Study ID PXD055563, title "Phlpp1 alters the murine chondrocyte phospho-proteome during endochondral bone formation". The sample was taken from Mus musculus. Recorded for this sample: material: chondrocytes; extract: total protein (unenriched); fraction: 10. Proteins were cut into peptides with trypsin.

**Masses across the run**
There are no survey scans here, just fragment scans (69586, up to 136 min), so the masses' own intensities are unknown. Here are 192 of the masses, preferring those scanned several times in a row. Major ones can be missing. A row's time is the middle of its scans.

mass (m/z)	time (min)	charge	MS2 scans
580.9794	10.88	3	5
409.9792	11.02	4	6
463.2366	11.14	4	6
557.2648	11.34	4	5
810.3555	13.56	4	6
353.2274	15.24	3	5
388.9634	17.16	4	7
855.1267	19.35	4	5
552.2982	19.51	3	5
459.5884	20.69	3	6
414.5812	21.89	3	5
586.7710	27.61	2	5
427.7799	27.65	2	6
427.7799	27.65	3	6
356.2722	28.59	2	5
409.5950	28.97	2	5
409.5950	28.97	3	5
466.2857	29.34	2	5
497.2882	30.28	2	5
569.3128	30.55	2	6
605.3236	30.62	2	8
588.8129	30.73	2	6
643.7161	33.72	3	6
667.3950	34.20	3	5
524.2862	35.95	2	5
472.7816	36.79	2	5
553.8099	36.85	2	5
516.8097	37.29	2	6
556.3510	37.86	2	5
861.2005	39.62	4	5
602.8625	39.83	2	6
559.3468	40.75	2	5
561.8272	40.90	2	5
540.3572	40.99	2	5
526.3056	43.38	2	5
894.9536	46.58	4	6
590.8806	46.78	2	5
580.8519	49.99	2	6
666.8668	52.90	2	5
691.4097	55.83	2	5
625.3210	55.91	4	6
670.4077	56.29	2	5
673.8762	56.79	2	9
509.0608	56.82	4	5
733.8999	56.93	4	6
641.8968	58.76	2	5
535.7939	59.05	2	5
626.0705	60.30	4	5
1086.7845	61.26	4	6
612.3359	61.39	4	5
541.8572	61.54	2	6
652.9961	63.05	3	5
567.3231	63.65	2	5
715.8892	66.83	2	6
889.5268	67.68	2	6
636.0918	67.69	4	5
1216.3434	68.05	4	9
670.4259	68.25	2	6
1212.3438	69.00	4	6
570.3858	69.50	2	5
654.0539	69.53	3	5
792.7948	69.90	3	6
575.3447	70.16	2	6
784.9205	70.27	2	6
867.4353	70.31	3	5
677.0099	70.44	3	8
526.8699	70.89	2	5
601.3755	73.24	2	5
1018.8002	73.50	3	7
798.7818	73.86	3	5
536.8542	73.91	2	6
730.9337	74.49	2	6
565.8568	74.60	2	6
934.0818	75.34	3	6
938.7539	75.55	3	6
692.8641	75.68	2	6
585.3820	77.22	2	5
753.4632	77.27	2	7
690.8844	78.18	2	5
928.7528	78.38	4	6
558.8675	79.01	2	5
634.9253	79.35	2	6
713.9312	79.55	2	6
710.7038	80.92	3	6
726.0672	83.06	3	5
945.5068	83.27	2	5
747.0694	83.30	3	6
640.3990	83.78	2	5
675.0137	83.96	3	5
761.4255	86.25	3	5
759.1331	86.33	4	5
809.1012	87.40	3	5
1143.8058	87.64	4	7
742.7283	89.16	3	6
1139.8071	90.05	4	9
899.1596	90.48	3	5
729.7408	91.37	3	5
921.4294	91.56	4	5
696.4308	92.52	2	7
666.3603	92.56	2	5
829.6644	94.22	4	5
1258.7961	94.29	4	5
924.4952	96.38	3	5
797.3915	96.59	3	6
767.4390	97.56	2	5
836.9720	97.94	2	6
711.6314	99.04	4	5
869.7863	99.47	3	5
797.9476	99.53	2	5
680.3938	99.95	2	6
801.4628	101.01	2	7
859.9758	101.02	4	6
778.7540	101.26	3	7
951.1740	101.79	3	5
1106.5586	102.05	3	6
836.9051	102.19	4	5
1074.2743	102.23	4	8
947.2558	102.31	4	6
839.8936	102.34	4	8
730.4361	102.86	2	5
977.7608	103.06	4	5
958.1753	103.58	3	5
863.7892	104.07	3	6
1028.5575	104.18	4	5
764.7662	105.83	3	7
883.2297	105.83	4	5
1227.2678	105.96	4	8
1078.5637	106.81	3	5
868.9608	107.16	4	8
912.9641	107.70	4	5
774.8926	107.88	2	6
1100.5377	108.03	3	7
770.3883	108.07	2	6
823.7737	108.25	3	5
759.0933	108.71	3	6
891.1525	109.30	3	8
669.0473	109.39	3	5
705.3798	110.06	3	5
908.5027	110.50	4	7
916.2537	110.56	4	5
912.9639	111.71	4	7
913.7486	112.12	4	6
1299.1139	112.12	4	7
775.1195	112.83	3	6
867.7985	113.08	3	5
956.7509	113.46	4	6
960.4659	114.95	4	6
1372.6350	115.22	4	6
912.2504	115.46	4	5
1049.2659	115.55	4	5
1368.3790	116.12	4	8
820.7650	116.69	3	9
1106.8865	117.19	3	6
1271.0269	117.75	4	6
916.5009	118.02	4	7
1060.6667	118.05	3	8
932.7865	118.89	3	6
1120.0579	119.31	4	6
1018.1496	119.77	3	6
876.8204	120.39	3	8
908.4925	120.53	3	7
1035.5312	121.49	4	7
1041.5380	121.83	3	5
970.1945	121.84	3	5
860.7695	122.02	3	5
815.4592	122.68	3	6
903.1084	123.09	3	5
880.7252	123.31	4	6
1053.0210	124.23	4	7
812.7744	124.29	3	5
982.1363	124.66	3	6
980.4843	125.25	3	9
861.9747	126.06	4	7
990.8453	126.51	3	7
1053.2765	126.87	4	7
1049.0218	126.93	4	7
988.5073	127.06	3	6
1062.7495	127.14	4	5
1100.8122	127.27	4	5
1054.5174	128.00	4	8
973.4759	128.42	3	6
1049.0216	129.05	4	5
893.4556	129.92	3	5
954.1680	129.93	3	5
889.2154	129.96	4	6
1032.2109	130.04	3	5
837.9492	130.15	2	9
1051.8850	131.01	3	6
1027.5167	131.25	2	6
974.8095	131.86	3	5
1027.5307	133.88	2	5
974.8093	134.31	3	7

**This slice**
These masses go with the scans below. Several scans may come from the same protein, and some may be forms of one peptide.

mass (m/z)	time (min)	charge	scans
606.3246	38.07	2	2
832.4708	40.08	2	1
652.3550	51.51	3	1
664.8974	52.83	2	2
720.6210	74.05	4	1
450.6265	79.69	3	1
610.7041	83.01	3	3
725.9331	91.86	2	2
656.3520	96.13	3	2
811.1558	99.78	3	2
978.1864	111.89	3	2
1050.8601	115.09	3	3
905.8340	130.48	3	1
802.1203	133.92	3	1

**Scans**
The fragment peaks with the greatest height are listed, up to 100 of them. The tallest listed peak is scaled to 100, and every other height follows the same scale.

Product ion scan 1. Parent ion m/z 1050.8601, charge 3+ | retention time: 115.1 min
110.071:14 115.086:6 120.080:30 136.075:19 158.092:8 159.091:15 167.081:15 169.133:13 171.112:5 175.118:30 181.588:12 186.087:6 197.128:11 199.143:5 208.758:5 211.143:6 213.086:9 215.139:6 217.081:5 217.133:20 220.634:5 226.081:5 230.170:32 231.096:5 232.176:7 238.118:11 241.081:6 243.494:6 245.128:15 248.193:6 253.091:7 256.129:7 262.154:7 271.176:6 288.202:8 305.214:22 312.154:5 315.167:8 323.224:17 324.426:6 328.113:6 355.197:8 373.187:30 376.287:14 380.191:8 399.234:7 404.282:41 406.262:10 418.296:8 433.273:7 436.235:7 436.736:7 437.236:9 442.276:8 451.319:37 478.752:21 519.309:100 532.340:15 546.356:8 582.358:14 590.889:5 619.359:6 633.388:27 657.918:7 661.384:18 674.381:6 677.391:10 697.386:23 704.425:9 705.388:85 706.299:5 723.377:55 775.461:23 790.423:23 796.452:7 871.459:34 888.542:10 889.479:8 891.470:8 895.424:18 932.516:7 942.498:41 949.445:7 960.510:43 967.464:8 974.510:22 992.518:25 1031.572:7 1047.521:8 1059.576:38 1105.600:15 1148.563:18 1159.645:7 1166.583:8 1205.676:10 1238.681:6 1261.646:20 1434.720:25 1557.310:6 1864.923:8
Ranking:
1) [TMTpro]-VQEETTLVDDPFQMATGGMVDMK[TMTpro], confident
From: Splicing factor C9orf78 homolog (Q3TQI7)
Identified fragments: 120.080 -> imm F, 305.214 -> intact tag, 328.113 -> internal-DDP, 373.187 -> internal-PFQ, 376.287 -> a1, 404.282 -> b1, 451.319 -> y1, 532.340 -> b2, 582.358 -> y2, 633.388 -> a3, 661.384 -> b3, 697.386 -> y3, 790.423 -> b4, 796.452 -> y4, 891.470 -> b5, 974.510 -> b6-H2O, 992.518 -> b6, 1105.600 -> b7, 1434.720 -> b10

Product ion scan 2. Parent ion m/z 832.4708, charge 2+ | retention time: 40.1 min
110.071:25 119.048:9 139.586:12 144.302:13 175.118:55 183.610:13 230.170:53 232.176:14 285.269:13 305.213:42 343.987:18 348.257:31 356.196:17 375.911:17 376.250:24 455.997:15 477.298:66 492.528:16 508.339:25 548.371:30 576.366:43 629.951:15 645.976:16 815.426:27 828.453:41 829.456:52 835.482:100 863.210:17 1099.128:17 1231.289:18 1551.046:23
Ranking:
1) [TMTpro]-ATVHDPETGK[TMTpro] selected as M+1, confident
From: Isoform 2 of Prolyl 4-hydroxylase subunit alpha-1 (P4ha1, Q60715-2) (or a close relative)
Identified fragments: 110.071 -> imm H, 305.213 -> intact tag, 348.257 -> a1, 376.250 -> b1, 477.298 -> b2, 508.339 -> y2, 548.371 -> a3, 576.366 -> b3, 828.453 -> b5, 829.456 -> b5 M+1, 835.482 -> y5

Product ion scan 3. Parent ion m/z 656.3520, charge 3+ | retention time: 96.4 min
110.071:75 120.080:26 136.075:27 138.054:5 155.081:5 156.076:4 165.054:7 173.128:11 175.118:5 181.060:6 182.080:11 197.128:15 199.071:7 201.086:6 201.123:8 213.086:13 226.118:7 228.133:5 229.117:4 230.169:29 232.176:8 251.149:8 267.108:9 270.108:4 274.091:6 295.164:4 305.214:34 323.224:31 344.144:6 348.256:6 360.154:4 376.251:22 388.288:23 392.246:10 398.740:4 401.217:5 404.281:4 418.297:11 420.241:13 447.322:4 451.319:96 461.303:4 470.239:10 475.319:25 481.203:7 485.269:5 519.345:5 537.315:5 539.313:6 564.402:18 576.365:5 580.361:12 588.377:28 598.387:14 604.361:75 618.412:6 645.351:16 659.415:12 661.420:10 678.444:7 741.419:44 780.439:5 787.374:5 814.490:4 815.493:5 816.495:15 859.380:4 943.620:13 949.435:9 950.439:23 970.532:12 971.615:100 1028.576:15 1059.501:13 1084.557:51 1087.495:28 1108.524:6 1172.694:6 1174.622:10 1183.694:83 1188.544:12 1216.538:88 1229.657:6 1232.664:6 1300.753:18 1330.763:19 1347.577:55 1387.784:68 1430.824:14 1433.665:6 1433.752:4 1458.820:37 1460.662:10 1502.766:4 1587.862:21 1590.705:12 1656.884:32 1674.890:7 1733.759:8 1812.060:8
Ranking: not identified

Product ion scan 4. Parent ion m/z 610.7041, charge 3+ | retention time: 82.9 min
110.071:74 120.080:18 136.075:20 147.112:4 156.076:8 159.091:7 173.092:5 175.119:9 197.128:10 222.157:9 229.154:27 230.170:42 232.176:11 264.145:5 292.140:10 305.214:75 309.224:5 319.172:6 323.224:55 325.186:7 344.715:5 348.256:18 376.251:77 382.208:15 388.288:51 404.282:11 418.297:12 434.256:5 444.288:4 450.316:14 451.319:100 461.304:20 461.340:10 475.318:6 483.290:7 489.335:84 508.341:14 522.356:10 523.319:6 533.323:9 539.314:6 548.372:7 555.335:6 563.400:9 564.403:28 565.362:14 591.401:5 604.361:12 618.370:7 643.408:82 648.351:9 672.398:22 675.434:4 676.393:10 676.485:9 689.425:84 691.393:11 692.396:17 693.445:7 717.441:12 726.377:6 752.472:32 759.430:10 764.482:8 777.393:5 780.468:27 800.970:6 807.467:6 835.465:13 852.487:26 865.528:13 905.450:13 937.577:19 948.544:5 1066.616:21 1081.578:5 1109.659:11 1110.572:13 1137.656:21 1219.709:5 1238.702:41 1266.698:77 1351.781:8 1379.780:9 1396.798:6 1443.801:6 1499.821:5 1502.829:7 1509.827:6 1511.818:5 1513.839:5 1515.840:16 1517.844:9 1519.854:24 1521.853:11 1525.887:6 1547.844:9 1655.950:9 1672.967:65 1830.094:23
Ranking:
1) [TMTpro]-RLDYITAEIK[TMTpro], confident
From: Prefoldin subunit 6 (Pfdn6, Q03958)
Identified fragments: 136.075 -> imm Y, 305.214 -> intact tag, 451.319 -> y1, 483.290 -> b5++, 564.403 -> y2, 672.398 -> b3-NH3, 675.434 -> y3-H2O, 676.393 -> y9-H2O++, 689.425 -> b3, 693.445 -> y3, 764.482 -> y4, 835.465 -> b4-NH3, 852.487 -> b4, 865.528 -> y5, 948.544 -> b5-NH3, 1066.616 -> b6, 1109.659 -> a7, 1137.656 -> b7, 1238.702 -> y8-H2O, 1266.698 -> b8, 1351.781 -> y9-H2O, 1379.780 -> b9, 1830.094 -> precursor

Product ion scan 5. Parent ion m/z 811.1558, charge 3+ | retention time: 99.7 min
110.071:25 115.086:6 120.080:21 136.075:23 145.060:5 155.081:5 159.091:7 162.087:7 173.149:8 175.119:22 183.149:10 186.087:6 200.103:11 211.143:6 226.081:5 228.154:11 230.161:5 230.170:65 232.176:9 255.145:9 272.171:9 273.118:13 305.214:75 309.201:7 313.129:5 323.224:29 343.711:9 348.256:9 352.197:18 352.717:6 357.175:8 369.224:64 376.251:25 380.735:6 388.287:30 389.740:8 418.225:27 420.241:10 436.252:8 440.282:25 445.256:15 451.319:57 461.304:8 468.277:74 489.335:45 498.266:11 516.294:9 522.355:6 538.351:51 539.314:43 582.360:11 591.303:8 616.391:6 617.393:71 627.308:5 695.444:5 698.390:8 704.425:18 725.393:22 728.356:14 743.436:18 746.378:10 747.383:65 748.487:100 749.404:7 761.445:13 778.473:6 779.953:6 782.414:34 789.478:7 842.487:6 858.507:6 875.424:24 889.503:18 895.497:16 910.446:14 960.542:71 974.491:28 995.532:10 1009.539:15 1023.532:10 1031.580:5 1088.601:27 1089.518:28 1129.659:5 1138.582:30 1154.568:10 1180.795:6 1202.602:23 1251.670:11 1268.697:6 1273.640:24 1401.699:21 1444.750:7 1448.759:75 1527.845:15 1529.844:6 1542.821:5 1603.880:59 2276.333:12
Ranking:
1) [TMTpro]-YAWGLNELK[TMTpro]PISK[TMTpro], confident
From: Mannosyl-oligosaccharide 1,2-alpha-mannosidase IA (Man1a1, P45700)
Identified fragments: 136.075 -> imm Y, 159.091 -> imm W, 305.214 -> intact tag, 357.175 -> internal-LNE, 440.282 -> a1, 451.319 -> y1, 468.277 -> b1, 538.351 -> y2, 539.314 -> b2, 725.393 -> b3, 748.487 -> y4, 782.414 -> b4, 789.478 -> internal-NELK[TMTpro], 842.487 -> b9++, 895.497 -> b5, 1009.539 -> b6, 1138.582 -> b7, 1180.795 -> y5, 1251.670 -> b8

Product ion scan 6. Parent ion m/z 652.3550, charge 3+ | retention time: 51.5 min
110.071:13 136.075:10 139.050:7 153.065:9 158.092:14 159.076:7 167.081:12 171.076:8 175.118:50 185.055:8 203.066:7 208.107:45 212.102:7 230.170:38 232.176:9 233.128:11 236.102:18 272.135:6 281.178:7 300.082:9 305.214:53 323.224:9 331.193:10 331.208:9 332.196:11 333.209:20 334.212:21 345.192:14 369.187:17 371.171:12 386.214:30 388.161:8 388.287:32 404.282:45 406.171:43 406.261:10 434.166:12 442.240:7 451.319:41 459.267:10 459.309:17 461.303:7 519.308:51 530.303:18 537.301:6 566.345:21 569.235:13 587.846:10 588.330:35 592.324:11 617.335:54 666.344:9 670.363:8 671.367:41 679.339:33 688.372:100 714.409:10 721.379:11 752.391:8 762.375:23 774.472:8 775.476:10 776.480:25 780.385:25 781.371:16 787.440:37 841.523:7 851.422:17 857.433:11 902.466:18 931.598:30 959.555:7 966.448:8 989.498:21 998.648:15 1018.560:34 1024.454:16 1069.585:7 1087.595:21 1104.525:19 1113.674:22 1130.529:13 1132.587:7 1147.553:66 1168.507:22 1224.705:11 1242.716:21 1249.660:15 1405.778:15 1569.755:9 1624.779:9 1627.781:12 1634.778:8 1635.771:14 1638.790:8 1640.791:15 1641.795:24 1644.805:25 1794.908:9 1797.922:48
Ranking:
1) [TMTpro]-TMEDQDLK[TMTpro]PNR, fairly confident
From: General transcription factor IIH subunit 2 (Gtf2h2, Q9JIB4)
Identified fragments: 158.092 -> y1-NH3, 175.118 -> y1, 272.135 -> y2-NH3, 305.214 -> intact tag, 369.187 -> y3-NH3, 386.214 -> y3, 406.261 -> b1, 537.301 -> b2, 587.846 -> y7++, 666.344 -> b3, 781.371 -> b4, 931.598 -> y5, 1024.454 -> b6

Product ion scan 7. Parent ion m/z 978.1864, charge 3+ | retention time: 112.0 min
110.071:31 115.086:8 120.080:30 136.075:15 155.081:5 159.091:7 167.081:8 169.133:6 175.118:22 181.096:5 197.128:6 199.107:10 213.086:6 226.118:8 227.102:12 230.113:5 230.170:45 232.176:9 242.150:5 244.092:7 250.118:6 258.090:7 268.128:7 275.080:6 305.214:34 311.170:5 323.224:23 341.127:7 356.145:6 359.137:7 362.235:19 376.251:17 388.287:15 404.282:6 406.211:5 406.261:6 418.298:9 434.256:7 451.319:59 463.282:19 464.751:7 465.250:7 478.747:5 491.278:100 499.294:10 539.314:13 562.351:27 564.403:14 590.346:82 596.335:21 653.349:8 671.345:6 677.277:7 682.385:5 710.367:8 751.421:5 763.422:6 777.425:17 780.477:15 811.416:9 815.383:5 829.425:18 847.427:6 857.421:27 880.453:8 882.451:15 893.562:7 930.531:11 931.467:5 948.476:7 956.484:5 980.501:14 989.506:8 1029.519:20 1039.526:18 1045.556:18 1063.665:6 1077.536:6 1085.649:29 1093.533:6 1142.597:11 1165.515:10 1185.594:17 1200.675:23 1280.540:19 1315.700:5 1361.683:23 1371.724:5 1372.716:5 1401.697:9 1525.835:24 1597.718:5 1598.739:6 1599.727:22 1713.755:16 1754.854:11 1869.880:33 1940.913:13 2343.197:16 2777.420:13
Ranking:
1) [TMTpro]-GEVPC[Carbamidomethyl]TVTTASPLDDAVLSELK[TMTpro] and a sodium ion in place of a proton (+21.982 Da), position not fixed by the fragments, fairly confident
From: ATP synthase peripheral stalk subunit OSCP, mitochondrial (Atp5po, Q9DB20)
Identified fragments: 305.214 -> intact tag, 341.127 -> internal-PC[Carbamidomethyl]T-H2O, 359.137 -> internal-PC[Carbamidomethyl]T, 362.235 -> b1, 451.319 -> y1, 463.282 -> a2, 491.278 -> b2, 562.351 -> a3, 564.403 -> y2, 590.346 -> b3, 763.422 -> y11++, 780.477 -> y4, 829.425 -> b5-H2O, 847.427 -> b5, 893.562 -> y5, 948.476 -> b6, 1063.665 -> y7, 1200.675 -> y8, 1315.700 -> y9, 1525.835 -> y11, 1869.880 -> b15, 1940.913 -> b16, 2343.197 -> y19

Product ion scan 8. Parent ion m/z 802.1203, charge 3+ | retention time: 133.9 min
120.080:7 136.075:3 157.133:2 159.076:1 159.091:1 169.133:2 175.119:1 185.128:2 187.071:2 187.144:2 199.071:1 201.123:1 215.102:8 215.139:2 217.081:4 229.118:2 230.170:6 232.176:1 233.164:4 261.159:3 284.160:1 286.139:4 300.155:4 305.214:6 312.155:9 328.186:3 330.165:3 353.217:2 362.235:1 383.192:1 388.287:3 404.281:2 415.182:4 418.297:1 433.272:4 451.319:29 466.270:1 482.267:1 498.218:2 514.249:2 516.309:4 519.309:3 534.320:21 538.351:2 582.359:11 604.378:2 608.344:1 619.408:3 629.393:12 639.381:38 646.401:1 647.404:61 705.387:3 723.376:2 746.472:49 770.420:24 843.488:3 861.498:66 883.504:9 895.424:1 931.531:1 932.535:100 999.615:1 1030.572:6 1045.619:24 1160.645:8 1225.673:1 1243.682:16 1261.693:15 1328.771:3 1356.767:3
Ranking:
1) [TMTpro]-GATIVDALDTLFIMGMK[TMTpro], confident
From: Mannosyl-oligosaccharide 1,2-alpha-mannosidase IA (Man1a1, P45700)
Identified fragments: 120.080 -> imm F, 157.133 -> internal-AL-CO, 159.076 -> internal-DA-CO, 185.128 -> internal-AL, 187.071 -> internal-DA, 187.144 -> internal-TI-CO, 199.071 -> internal-DT-H2O, 201.123 -> internal-LD-CO, 215.102 -> internal-VD, 215.139 -> internal-TI, 217.081 -> internal-DT, 229.118 -> internal-LD, 233.164 -> internal-LF-CO, 261.159 -> internal-LF, 286.139 -> internal-VDA, 300.155 -> internal-DAL, 305.214 -> intact tag, 312.155 -> internal-LDT-H2O, 328.186 -> internal-IVD, 330.165 -> internal-LDT, 362.235 -> b1, 415.182 -> internal-DALD, 433.272 -> b2, 451.319 -> y1, 516.309 -> b3-H2O, 534.320 -> b3, 582.359 -> y2, 619.408 -> a4, 629.393 -> b4-H2O, 639.381 -> y3, 647.404 -> b4, 746.472 -> b5, 770.420 -> y4, 843.488 -> b6-H2O, 861.498 -> b6, 883.504 -> y5, 932.535 -> b7, 1030.572 -> y6, 1045.619 -> b8, 1160.645 -> b9, 1243.682 -> b10-H2O, 1261.693 -> b10, 1356.767 -> b11-H2O

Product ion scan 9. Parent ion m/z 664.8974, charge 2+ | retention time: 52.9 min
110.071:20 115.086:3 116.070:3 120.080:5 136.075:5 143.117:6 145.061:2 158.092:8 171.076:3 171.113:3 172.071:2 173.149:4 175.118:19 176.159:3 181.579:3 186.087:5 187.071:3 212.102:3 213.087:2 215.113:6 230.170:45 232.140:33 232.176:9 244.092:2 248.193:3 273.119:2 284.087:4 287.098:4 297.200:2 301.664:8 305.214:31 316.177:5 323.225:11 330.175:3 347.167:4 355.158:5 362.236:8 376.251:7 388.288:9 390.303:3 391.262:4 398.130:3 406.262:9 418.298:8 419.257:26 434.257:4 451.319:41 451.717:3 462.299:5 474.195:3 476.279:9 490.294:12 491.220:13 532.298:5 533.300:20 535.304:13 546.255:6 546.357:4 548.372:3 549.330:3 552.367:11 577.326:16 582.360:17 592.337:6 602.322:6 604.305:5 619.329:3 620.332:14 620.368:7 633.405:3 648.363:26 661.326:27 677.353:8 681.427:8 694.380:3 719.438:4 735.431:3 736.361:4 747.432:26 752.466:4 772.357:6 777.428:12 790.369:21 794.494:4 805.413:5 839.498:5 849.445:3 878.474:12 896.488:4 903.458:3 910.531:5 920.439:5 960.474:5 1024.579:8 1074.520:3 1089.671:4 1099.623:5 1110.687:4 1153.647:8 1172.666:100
Ranking:
1) [TMTpro]-NASAVMK[TMTpro], confident
From: Runt-related transcription factor 2 (Runx2, Q08775) (or a close relative)
Identified fragments: 305.214 -> intact tag, 391.262 -> a1, 419.257 -> b1, 451.319 -> y1, 462.299 -> a2, 490.294 -> b2, 549.330 -> a3, 577.326 -> b3, 582.360 -> y2, 620.368 -> a4, 648.363 -> b4, 681.427 -> y3, 719.438 -> a5, 747.432 -> b5, 752.466 -> y4, 839.498 -> y5, 878.474 -> b6, 910.531 -> y6
Probable co-eluting peptide: [TMTpro]-GGGGSGQDNGLEGLGSDGR [z=3] - 175.118 -> y1, 232.140 -> y2, 347.167 -> y3, 476.279 -> b3, 491.220 -> y5, 533.300 -> b4, 604.305 -> y6, 620.332 -> b5, 661.326 -> y7, 677.353 -> b6, 790.369 -> y8, 805.413 -> b7, 903.458 -> y9, 920.439 -> b8, 960.474 -> y10, 1074.520 -> y11

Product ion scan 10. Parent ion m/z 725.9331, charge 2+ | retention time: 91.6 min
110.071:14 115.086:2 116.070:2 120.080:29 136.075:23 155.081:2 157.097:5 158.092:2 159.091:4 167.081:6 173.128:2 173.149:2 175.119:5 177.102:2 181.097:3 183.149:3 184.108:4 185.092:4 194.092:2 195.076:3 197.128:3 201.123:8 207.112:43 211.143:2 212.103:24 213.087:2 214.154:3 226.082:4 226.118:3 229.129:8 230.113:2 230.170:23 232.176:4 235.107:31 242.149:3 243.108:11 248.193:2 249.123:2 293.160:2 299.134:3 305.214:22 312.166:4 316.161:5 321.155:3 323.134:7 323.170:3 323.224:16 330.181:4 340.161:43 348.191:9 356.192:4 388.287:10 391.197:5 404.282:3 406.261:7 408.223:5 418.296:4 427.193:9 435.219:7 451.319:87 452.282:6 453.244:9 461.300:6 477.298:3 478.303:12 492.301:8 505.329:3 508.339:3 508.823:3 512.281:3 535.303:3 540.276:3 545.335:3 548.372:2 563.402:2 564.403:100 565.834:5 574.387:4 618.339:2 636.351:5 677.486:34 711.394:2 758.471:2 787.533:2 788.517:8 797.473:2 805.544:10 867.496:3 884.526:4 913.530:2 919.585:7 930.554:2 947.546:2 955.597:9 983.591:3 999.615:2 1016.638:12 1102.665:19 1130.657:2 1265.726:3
Ranking:
1) SFLSPNQILK[TMTpro], confident
From: ATP synthase peripheral stalk subunit OSCP, mitochondrial (Atp5po, Q9DB20)
Identified fragments: 120.080 -> imm F, 157.097 -> internal-SP-CO, 167.081 -> internal-SP-H2O, 173.128 -> internal-LS-CO, 184.108 -> internal-PN-CO, 185.092 -> internal-SP, 201.123 -> internal-LS, 207.112 -> a2, 212.103 -> internal-PN, 214.154 -> internal-QI-CO, 235.107 -> b2, 242.149 -> internal-QI, 243.108 -> internal-NQ, 299.134 -> internal-SPN, 305.214 -> intact tag, 330.181 -> b3-H2O, 340.161 -> internal-PNQ, 348.191 -> b3, 356.192 -> internal-NQI, 427.193 -> internal-SPNQ, 435.219 -> b4, 451.319 -> y1, 453.244 -> internal-PNQI, 508.823 -> y6++, 564.403 -> y2, 677.486 -> y3, 787.533 -> y4-H2O, 788.517 -> y4-NH3, 805.544 -> y4, 919.585 -> y5, 999.615 -> y6-NH3, 1016.638 -> y6

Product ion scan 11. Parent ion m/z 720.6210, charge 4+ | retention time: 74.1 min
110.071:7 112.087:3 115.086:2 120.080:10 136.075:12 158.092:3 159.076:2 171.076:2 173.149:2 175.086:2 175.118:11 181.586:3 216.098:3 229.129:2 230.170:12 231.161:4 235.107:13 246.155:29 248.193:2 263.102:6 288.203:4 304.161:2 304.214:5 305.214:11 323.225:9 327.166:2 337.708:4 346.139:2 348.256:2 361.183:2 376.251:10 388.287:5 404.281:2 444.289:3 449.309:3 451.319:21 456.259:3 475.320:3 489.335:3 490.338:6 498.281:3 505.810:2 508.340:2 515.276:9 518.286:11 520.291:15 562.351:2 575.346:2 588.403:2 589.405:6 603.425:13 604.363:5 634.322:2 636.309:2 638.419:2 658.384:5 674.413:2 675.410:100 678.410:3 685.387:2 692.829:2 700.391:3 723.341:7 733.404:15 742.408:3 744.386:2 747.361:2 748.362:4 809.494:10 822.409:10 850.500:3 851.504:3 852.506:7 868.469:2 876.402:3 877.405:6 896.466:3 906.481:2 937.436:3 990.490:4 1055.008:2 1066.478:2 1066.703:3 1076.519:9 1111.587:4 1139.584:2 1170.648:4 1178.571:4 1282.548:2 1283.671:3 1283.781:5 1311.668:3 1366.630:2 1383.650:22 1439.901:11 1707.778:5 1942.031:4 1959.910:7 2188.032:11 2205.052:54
Ranking:
1) [TMTpro]-RVDPPFRPSLQSEEDVSQFDAR, confident
From: Ribosomal protein S6 kinase beta-2 (Rps6kb2, Q9Z1M4)
Identified fragments: 112.087 -> imm R-NH3, 120.080 -> imm F, 158.092 -> y1-NH3, 175.118 -> y1, 216.098 -> internal-QS, 229.129 -> y2-NH3, 231.161 -> b1++, 235.107 -> internal-FD-CO, 246.155 -> y2, 263.102 -> internal-FD, 305.214 -> intact tag, 361.183 -> y3, 498.281 -> internal-PPFR, 636.309 -> y5, 658.384 -> b3-NH3, 675.410 -> b3, 723.341 -> y6, 822.409 -> y7, 851.504 -> b5-H2O, 937.436 -> y8, 1066.478 -> y9, 1282.548 -> y11, 1707.778 -> y15, 2188.032 -> y19-NH3, 2205.052 -> y19

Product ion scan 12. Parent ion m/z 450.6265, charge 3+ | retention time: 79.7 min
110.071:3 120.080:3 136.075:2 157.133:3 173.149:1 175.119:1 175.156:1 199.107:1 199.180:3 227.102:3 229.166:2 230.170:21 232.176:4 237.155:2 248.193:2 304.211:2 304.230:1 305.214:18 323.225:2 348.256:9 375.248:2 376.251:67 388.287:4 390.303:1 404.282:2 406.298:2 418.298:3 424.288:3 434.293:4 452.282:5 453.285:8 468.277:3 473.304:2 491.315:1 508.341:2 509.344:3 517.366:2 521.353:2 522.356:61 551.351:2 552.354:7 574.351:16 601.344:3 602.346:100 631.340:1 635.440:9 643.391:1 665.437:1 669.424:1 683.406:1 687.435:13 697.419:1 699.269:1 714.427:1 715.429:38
Ranking:
1) [TMTpro]-APELLAK[TMTpro], fairly confident
From: Cullin-2 (Cul2, Q9D4H8)
Identified fragments: 199.107 -> internal-PE-CO, 227.102 -> internal-PE, 305.214 -> intact tag, 348.256 -> a1, 376.251 -> b1, 434.293 -> y1-NH3, 473.304 -> b2, 522.356 -> y2, 574.351 -> a3, 602.346 -> b3, 635.440 -> y3, 687.435 -> a4, 697.419 -> b4-H2O, 715.429 -> b4

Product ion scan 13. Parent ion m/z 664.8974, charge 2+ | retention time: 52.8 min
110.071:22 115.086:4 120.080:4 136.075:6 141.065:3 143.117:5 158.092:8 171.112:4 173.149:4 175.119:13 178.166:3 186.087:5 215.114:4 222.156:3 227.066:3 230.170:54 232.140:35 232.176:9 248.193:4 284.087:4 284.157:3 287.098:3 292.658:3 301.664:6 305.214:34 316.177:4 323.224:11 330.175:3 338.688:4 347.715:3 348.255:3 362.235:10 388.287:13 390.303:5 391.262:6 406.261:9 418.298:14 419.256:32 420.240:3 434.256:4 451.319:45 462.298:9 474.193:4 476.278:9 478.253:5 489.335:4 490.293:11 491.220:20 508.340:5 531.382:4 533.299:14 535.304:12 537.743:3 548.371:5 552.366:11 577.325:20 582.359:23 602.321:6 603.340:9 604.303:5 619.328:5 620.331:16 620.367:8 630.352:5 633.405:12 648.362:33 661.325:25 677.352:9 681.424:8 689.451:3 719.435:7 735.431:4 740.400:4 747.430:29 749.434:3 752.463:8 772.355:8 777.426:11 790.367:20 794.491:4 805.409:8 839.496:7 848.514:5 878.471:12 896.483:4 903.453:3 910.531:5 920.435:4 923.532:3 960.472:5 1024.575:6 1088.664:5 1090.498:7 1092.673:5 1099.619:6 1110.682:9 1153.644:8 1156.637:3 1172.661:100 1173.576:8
The same precursor as scan 9 and at about the same time. Shared peaks include that scan's b5, b6, y1, y2, y3, y4, y5 and y6.
Ranking:
1) [TMTpro]-NASAVMK[TMTpro], confident
From: Runt-related transcription factor 2 (Runx2, Q08775) (or a close relative)
Identified fragments: 305.214 -> intact tag, 391.262 -> a1, 419.256 -> b1, 451.319 -> y1, 462.298 -> a2, 490.293 -> b2, 577.325 -> b3, 582.359 -> y2, 620.367 -> a4, 630.352 -> b4-H2O, 648.362 -> b4, 681.424 -> y3, 719.435 -> a5, 735.431 -> y4-NH3, 747.430 -> b5, 752.463 -> y4, 839.496 -> y5, 878.471 -> b6, 910.531 -> y6
Probable co-eluting peptide: [TMTpro]-GGGGSGQDNGLEGLGSDGR [z=3] - 175.119 -> y1, 232.140 -> y2, 476.278 -> b3, 491.220 -> y5, 533.299 -> b4, 604.303 -> y6, 620.331 -> b5, 661.325 -> y7, 677.352 -> b6, 790.367 -> y8, 805.409 -> b7, 903.453 -> y9, 920.435 -> b8, 960.472 -> y10

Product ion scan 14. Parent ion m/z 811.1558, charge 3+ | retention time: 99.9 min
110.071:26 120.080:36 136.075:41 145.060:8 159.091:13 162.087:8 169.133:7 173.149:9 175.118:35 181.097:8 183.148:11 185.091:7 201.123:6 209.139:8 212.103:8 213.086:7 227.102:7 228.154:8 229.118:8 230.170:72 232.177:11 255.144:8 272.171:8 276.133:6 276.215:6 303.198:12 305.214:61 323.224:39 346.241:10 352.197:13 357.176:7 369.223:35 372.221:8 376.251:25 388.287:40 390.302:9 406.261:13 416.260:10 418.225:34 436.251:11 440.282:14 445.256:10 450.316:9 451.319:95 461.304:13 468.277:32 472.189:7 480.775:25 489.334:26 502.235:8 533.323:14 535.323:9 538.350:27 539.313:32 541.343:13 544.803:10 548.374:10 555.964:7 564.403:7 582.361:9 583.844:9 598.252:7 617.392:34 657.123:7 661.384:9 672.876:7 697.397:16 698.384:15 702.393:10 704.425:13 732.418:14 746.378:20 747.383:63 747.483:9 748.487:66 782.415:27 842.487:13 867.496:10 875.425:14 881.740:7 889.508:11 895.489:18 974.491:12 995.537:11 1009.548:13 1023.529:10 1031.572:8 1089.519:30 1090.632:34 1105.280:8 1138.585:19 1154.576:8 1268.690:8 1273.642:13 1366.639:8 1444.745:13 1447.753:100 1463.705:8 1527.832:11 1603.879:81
Same precursor as scan 5 and at about the same time. Recurring here: scan 5's b4, b5, b6, b7, b9++, y1, y2 and y4.
Ranking:
1) [TMTpro]-YAWGLNELK[TMTpro]PISK[TMTpro], confident
From: Mannosyl-oligosaccharide 1,2-alpha-mannosidase IA (Man1a1, P45700)
Identified fragments: 136.075 -> imm Y, 159.091 -> imm W, 305.214 -> intact tag, 357.176 -> internal-LNE, 440.282 -> a1, 451.319 -> y1, 468.277 -> b1, 538.350 -> y2, 539.313 -> b2, 697.397 -> a3, 748.487 -> y4, 782.415 -> b4, 842.487 -> b9++, 895.489 -> b5, 1009.548 -> b6, 1138.585 -> b7

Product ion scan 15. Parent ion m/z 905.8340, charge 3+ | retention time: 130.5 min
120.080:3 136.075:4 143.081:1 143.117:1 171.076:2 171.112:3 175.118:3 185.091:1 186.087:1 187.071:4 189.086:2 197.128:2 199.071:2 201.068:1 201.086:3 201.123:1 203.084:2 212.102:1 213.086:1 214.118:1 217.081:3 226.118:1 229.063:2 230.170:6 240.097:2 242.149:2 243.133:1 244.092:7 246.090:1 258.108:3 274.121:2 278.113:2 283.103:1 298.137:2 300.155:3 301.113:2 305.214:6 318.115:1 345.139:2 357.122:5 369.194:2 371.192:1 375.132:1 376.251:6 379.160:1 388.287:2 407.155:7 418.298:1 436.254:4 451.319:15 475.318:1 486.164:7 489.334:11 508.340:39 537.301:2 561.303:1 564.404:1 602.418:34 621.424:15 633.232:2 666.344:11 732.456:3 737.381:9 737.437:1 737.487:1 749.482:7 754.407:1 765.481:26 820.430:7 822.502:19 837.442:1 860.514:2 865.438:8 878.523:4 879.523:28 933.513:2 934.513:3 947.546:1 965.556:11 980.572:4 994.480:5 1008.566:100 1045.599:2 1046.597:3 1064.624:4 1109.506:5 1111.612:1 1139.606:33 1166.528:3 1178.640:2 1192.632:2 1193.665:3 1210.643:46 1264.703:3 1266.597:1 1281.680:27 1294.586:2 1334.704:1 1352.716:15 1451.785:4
Ranking:
1) [TMTpro]-ALIYGGEMAAAVAEVSEQLGK[TMTpro], confident
From: Long-chain fatty acid transport protein 1 (Slc27a1, Q60714)
Identified fragments: 136.075 -> imm Y, 143.081 -> internal-AA, 143.117 -> internal-AV-CO, 171.112 -> internal-AV, 187.071 -> internal-GE, 189.086 -> internal-SE-CO, 199.071 -> internal-SE-H2O, 201.086 -> internal-AE, 203.084 -> internal-MA, 214.118 -> internal-AAA, 217.081 -> internal-SE, 240.097 -> internal-EQ-H2O, 242.149 -> internal-QL, 244.092 -> internal-GGE, 258.108 -> internal-EQ, 274.121 -> internal-MAA, 278.113 -> internal-YGG, 300.155 -> internal-VAE, 305.214 -> intact tag, 345.139 -> internal-SEQ, 371.192 -> internal-EQL, 375.132 -> internal-GGEM, 376.251 -> b1, 407.155 -> internal-YGGE, 451.319 -> y1, 489.334 -> b2, 508.340 -> y2, 602.418 -> b3, 621.424 -> y3, 732.456 -> y4-NH3, 737.487 -> a4, 749.482 -> y4, 765.481 -> b4, 822.502 -> b5, 860.514 -> y5-H2O, 878.523 -> y5, 879.523 -> b6, 947.546 -> y6-H2O, 965.556 -> y6, 980.572 -> a7, 1008.566 -> b7, 1064.624 -> y7, 1111.612 -> a8, 1139.606 -> b8, 1192.632 -> b9-H2O, 1193.665 -> y8, 1210.643 -> b9, 1264.703 -> y9, 1281.680 -> b10, 1334.704 -> b11-H2O, 1352.716 -> b11, 1451.785 -> b12

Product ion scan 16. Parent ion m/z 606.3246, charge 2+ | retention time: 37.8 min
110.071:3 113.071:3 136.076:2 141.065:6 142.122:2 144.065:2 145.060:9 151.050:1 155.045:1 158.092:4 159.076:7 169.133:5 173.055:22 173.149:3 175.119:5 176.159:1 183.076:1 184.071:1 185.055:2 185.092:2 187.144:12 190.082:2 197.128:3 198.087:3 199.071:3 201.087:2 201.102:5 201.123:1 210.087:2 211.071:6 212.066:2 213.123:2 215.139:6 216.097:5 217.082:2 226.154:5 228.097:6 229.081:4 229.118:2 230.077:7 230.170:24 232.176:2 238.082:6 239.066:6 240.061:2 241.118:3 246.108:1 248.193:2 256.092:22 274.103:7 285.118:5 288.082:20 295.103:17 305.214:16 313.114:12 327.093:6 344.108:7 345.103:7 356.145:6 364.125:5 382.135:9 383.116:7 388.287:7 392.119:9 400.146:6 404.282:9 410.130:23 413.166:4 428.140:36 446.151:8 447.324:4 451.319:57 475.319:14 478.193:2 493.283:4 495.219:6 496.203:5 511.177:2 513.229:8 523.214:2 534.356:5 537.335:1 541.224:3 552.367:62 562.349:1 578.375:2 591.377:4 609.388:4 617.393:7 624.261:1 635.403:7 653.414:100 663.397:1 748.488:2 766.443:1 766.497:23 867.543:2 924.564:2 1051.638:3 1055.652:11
Ranking:
1) DGDGTITTK[TMTpro], confident
From: Calmodulin-1 (Calm1, P0DP26)
Identified fragments: 141.065 -> internal-GT-H2O, 145.060 -> a2, 155.045 -> b2-H2O, 159.076 -> internal-GT, 173.055 -> b2, 187.144 -> internal-TI-CO, 197.128 -> internal-TI-H2O, 215.139 -> internal-TI, 230.077 -> internal-GDG, 256.092 -> internal-DGT-H2O, 274.103 -> internal-DGT, 288.082 -> b3, 305.214 -> intact tag, 327.093 -> b4-H2O, 345.103 -> b4, 428.140 -> b5-H2O, 446.151 -> b5, 451.319 -> y1, 534.356 -> y2-H2O, 541.224 -> b6-H2O, 552.367 -> y2, 635.403 -> y3-H2O, 653.414 -> y3, 748.488 -> y4-H2O, 766.497 -> y4, 867.543 -> y5, 924.564 -> y6

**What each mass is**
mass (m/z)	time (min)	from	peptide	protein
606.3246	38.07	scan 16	DGDGTITTK[TMTpro]	Calm1
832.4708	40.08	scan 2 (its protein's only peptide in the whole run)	[TMTpro]-ATVHDPETGK[TMTpro] selected as M+1	P4ha1 (or a close relative) (rests on one peptide)
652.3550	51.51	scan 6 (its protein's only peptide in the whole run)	[TMTpro]-TMEDQDLK[TMTpro]PNR	Gtf2h2 (rests on one peptide)
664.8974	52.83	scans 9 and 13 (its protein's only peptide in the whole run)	[TMTpro]-NASAVMK[TMTpro]	Runx2 (or a close relative) (rests on one peptide)
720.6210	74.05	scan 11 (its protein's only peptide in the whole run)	[TMTpro]-RVDPPFRPSLQSEEDVSQFDAR	Rps6kb2 (rests on one peptide)
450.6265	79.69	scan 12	[TMTpro]-APELLAK[TMTpro]	Cul2
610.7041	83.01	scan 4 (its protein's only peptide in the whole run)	[TMTpro]-RLDYITAEIK[TMTpro]	Pfdn6 (rests on one peptide)
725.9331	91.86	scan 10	SFLSPNQILK[TMTpro]	Atp5po
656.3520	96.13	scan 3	unknown	-
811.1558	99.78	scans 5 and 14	[TMTpro]-YAWGLNELK[TMTpro]PISK[TMTpro]	Man1a1
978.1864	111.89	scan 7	[TMTpro]-GEVPC[Carbamidomethyl]TVTTASPLDDAVLSELK[TMTpro], carrying a sodium ion in place of a proton (+21.982 Da) at an undetermined site	Atp5po
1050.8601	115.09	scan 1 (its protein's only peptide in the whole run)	[TMTpro]-VQEETTLVDDPFQMATGGMVDMK[TMTpro]	Splicing factor C9orf78 homolog (Q3TQI7) (rests on one peptide)
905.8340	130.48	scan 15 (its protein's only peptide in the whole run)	[TMTpro]-ALIYGGEMAAAVAEVSEQLGK[TMTpro]	Slc27a1 (rests on one peptide)
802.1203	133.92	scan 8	[TMTpro]-GATIVDALDTLFIMGMK[TMTpro]	Man1a1

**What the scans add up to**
- Scans 5, 8 and 14: 2 peptides of Mannosyl-oligosaccharide 1,2-alpha-mannosidase IA (Man1a1, P45700). These scans cover residues 215-227 and 240-256 of its 655 residues.
- Scans 7 and 10: 2 peptides of ATP synthase peripheral stalk subunit OSCP, mitochondrial (Atp5po, Q9DB20). These scans cover residues 137-158 and 163-172 of its 213 residues.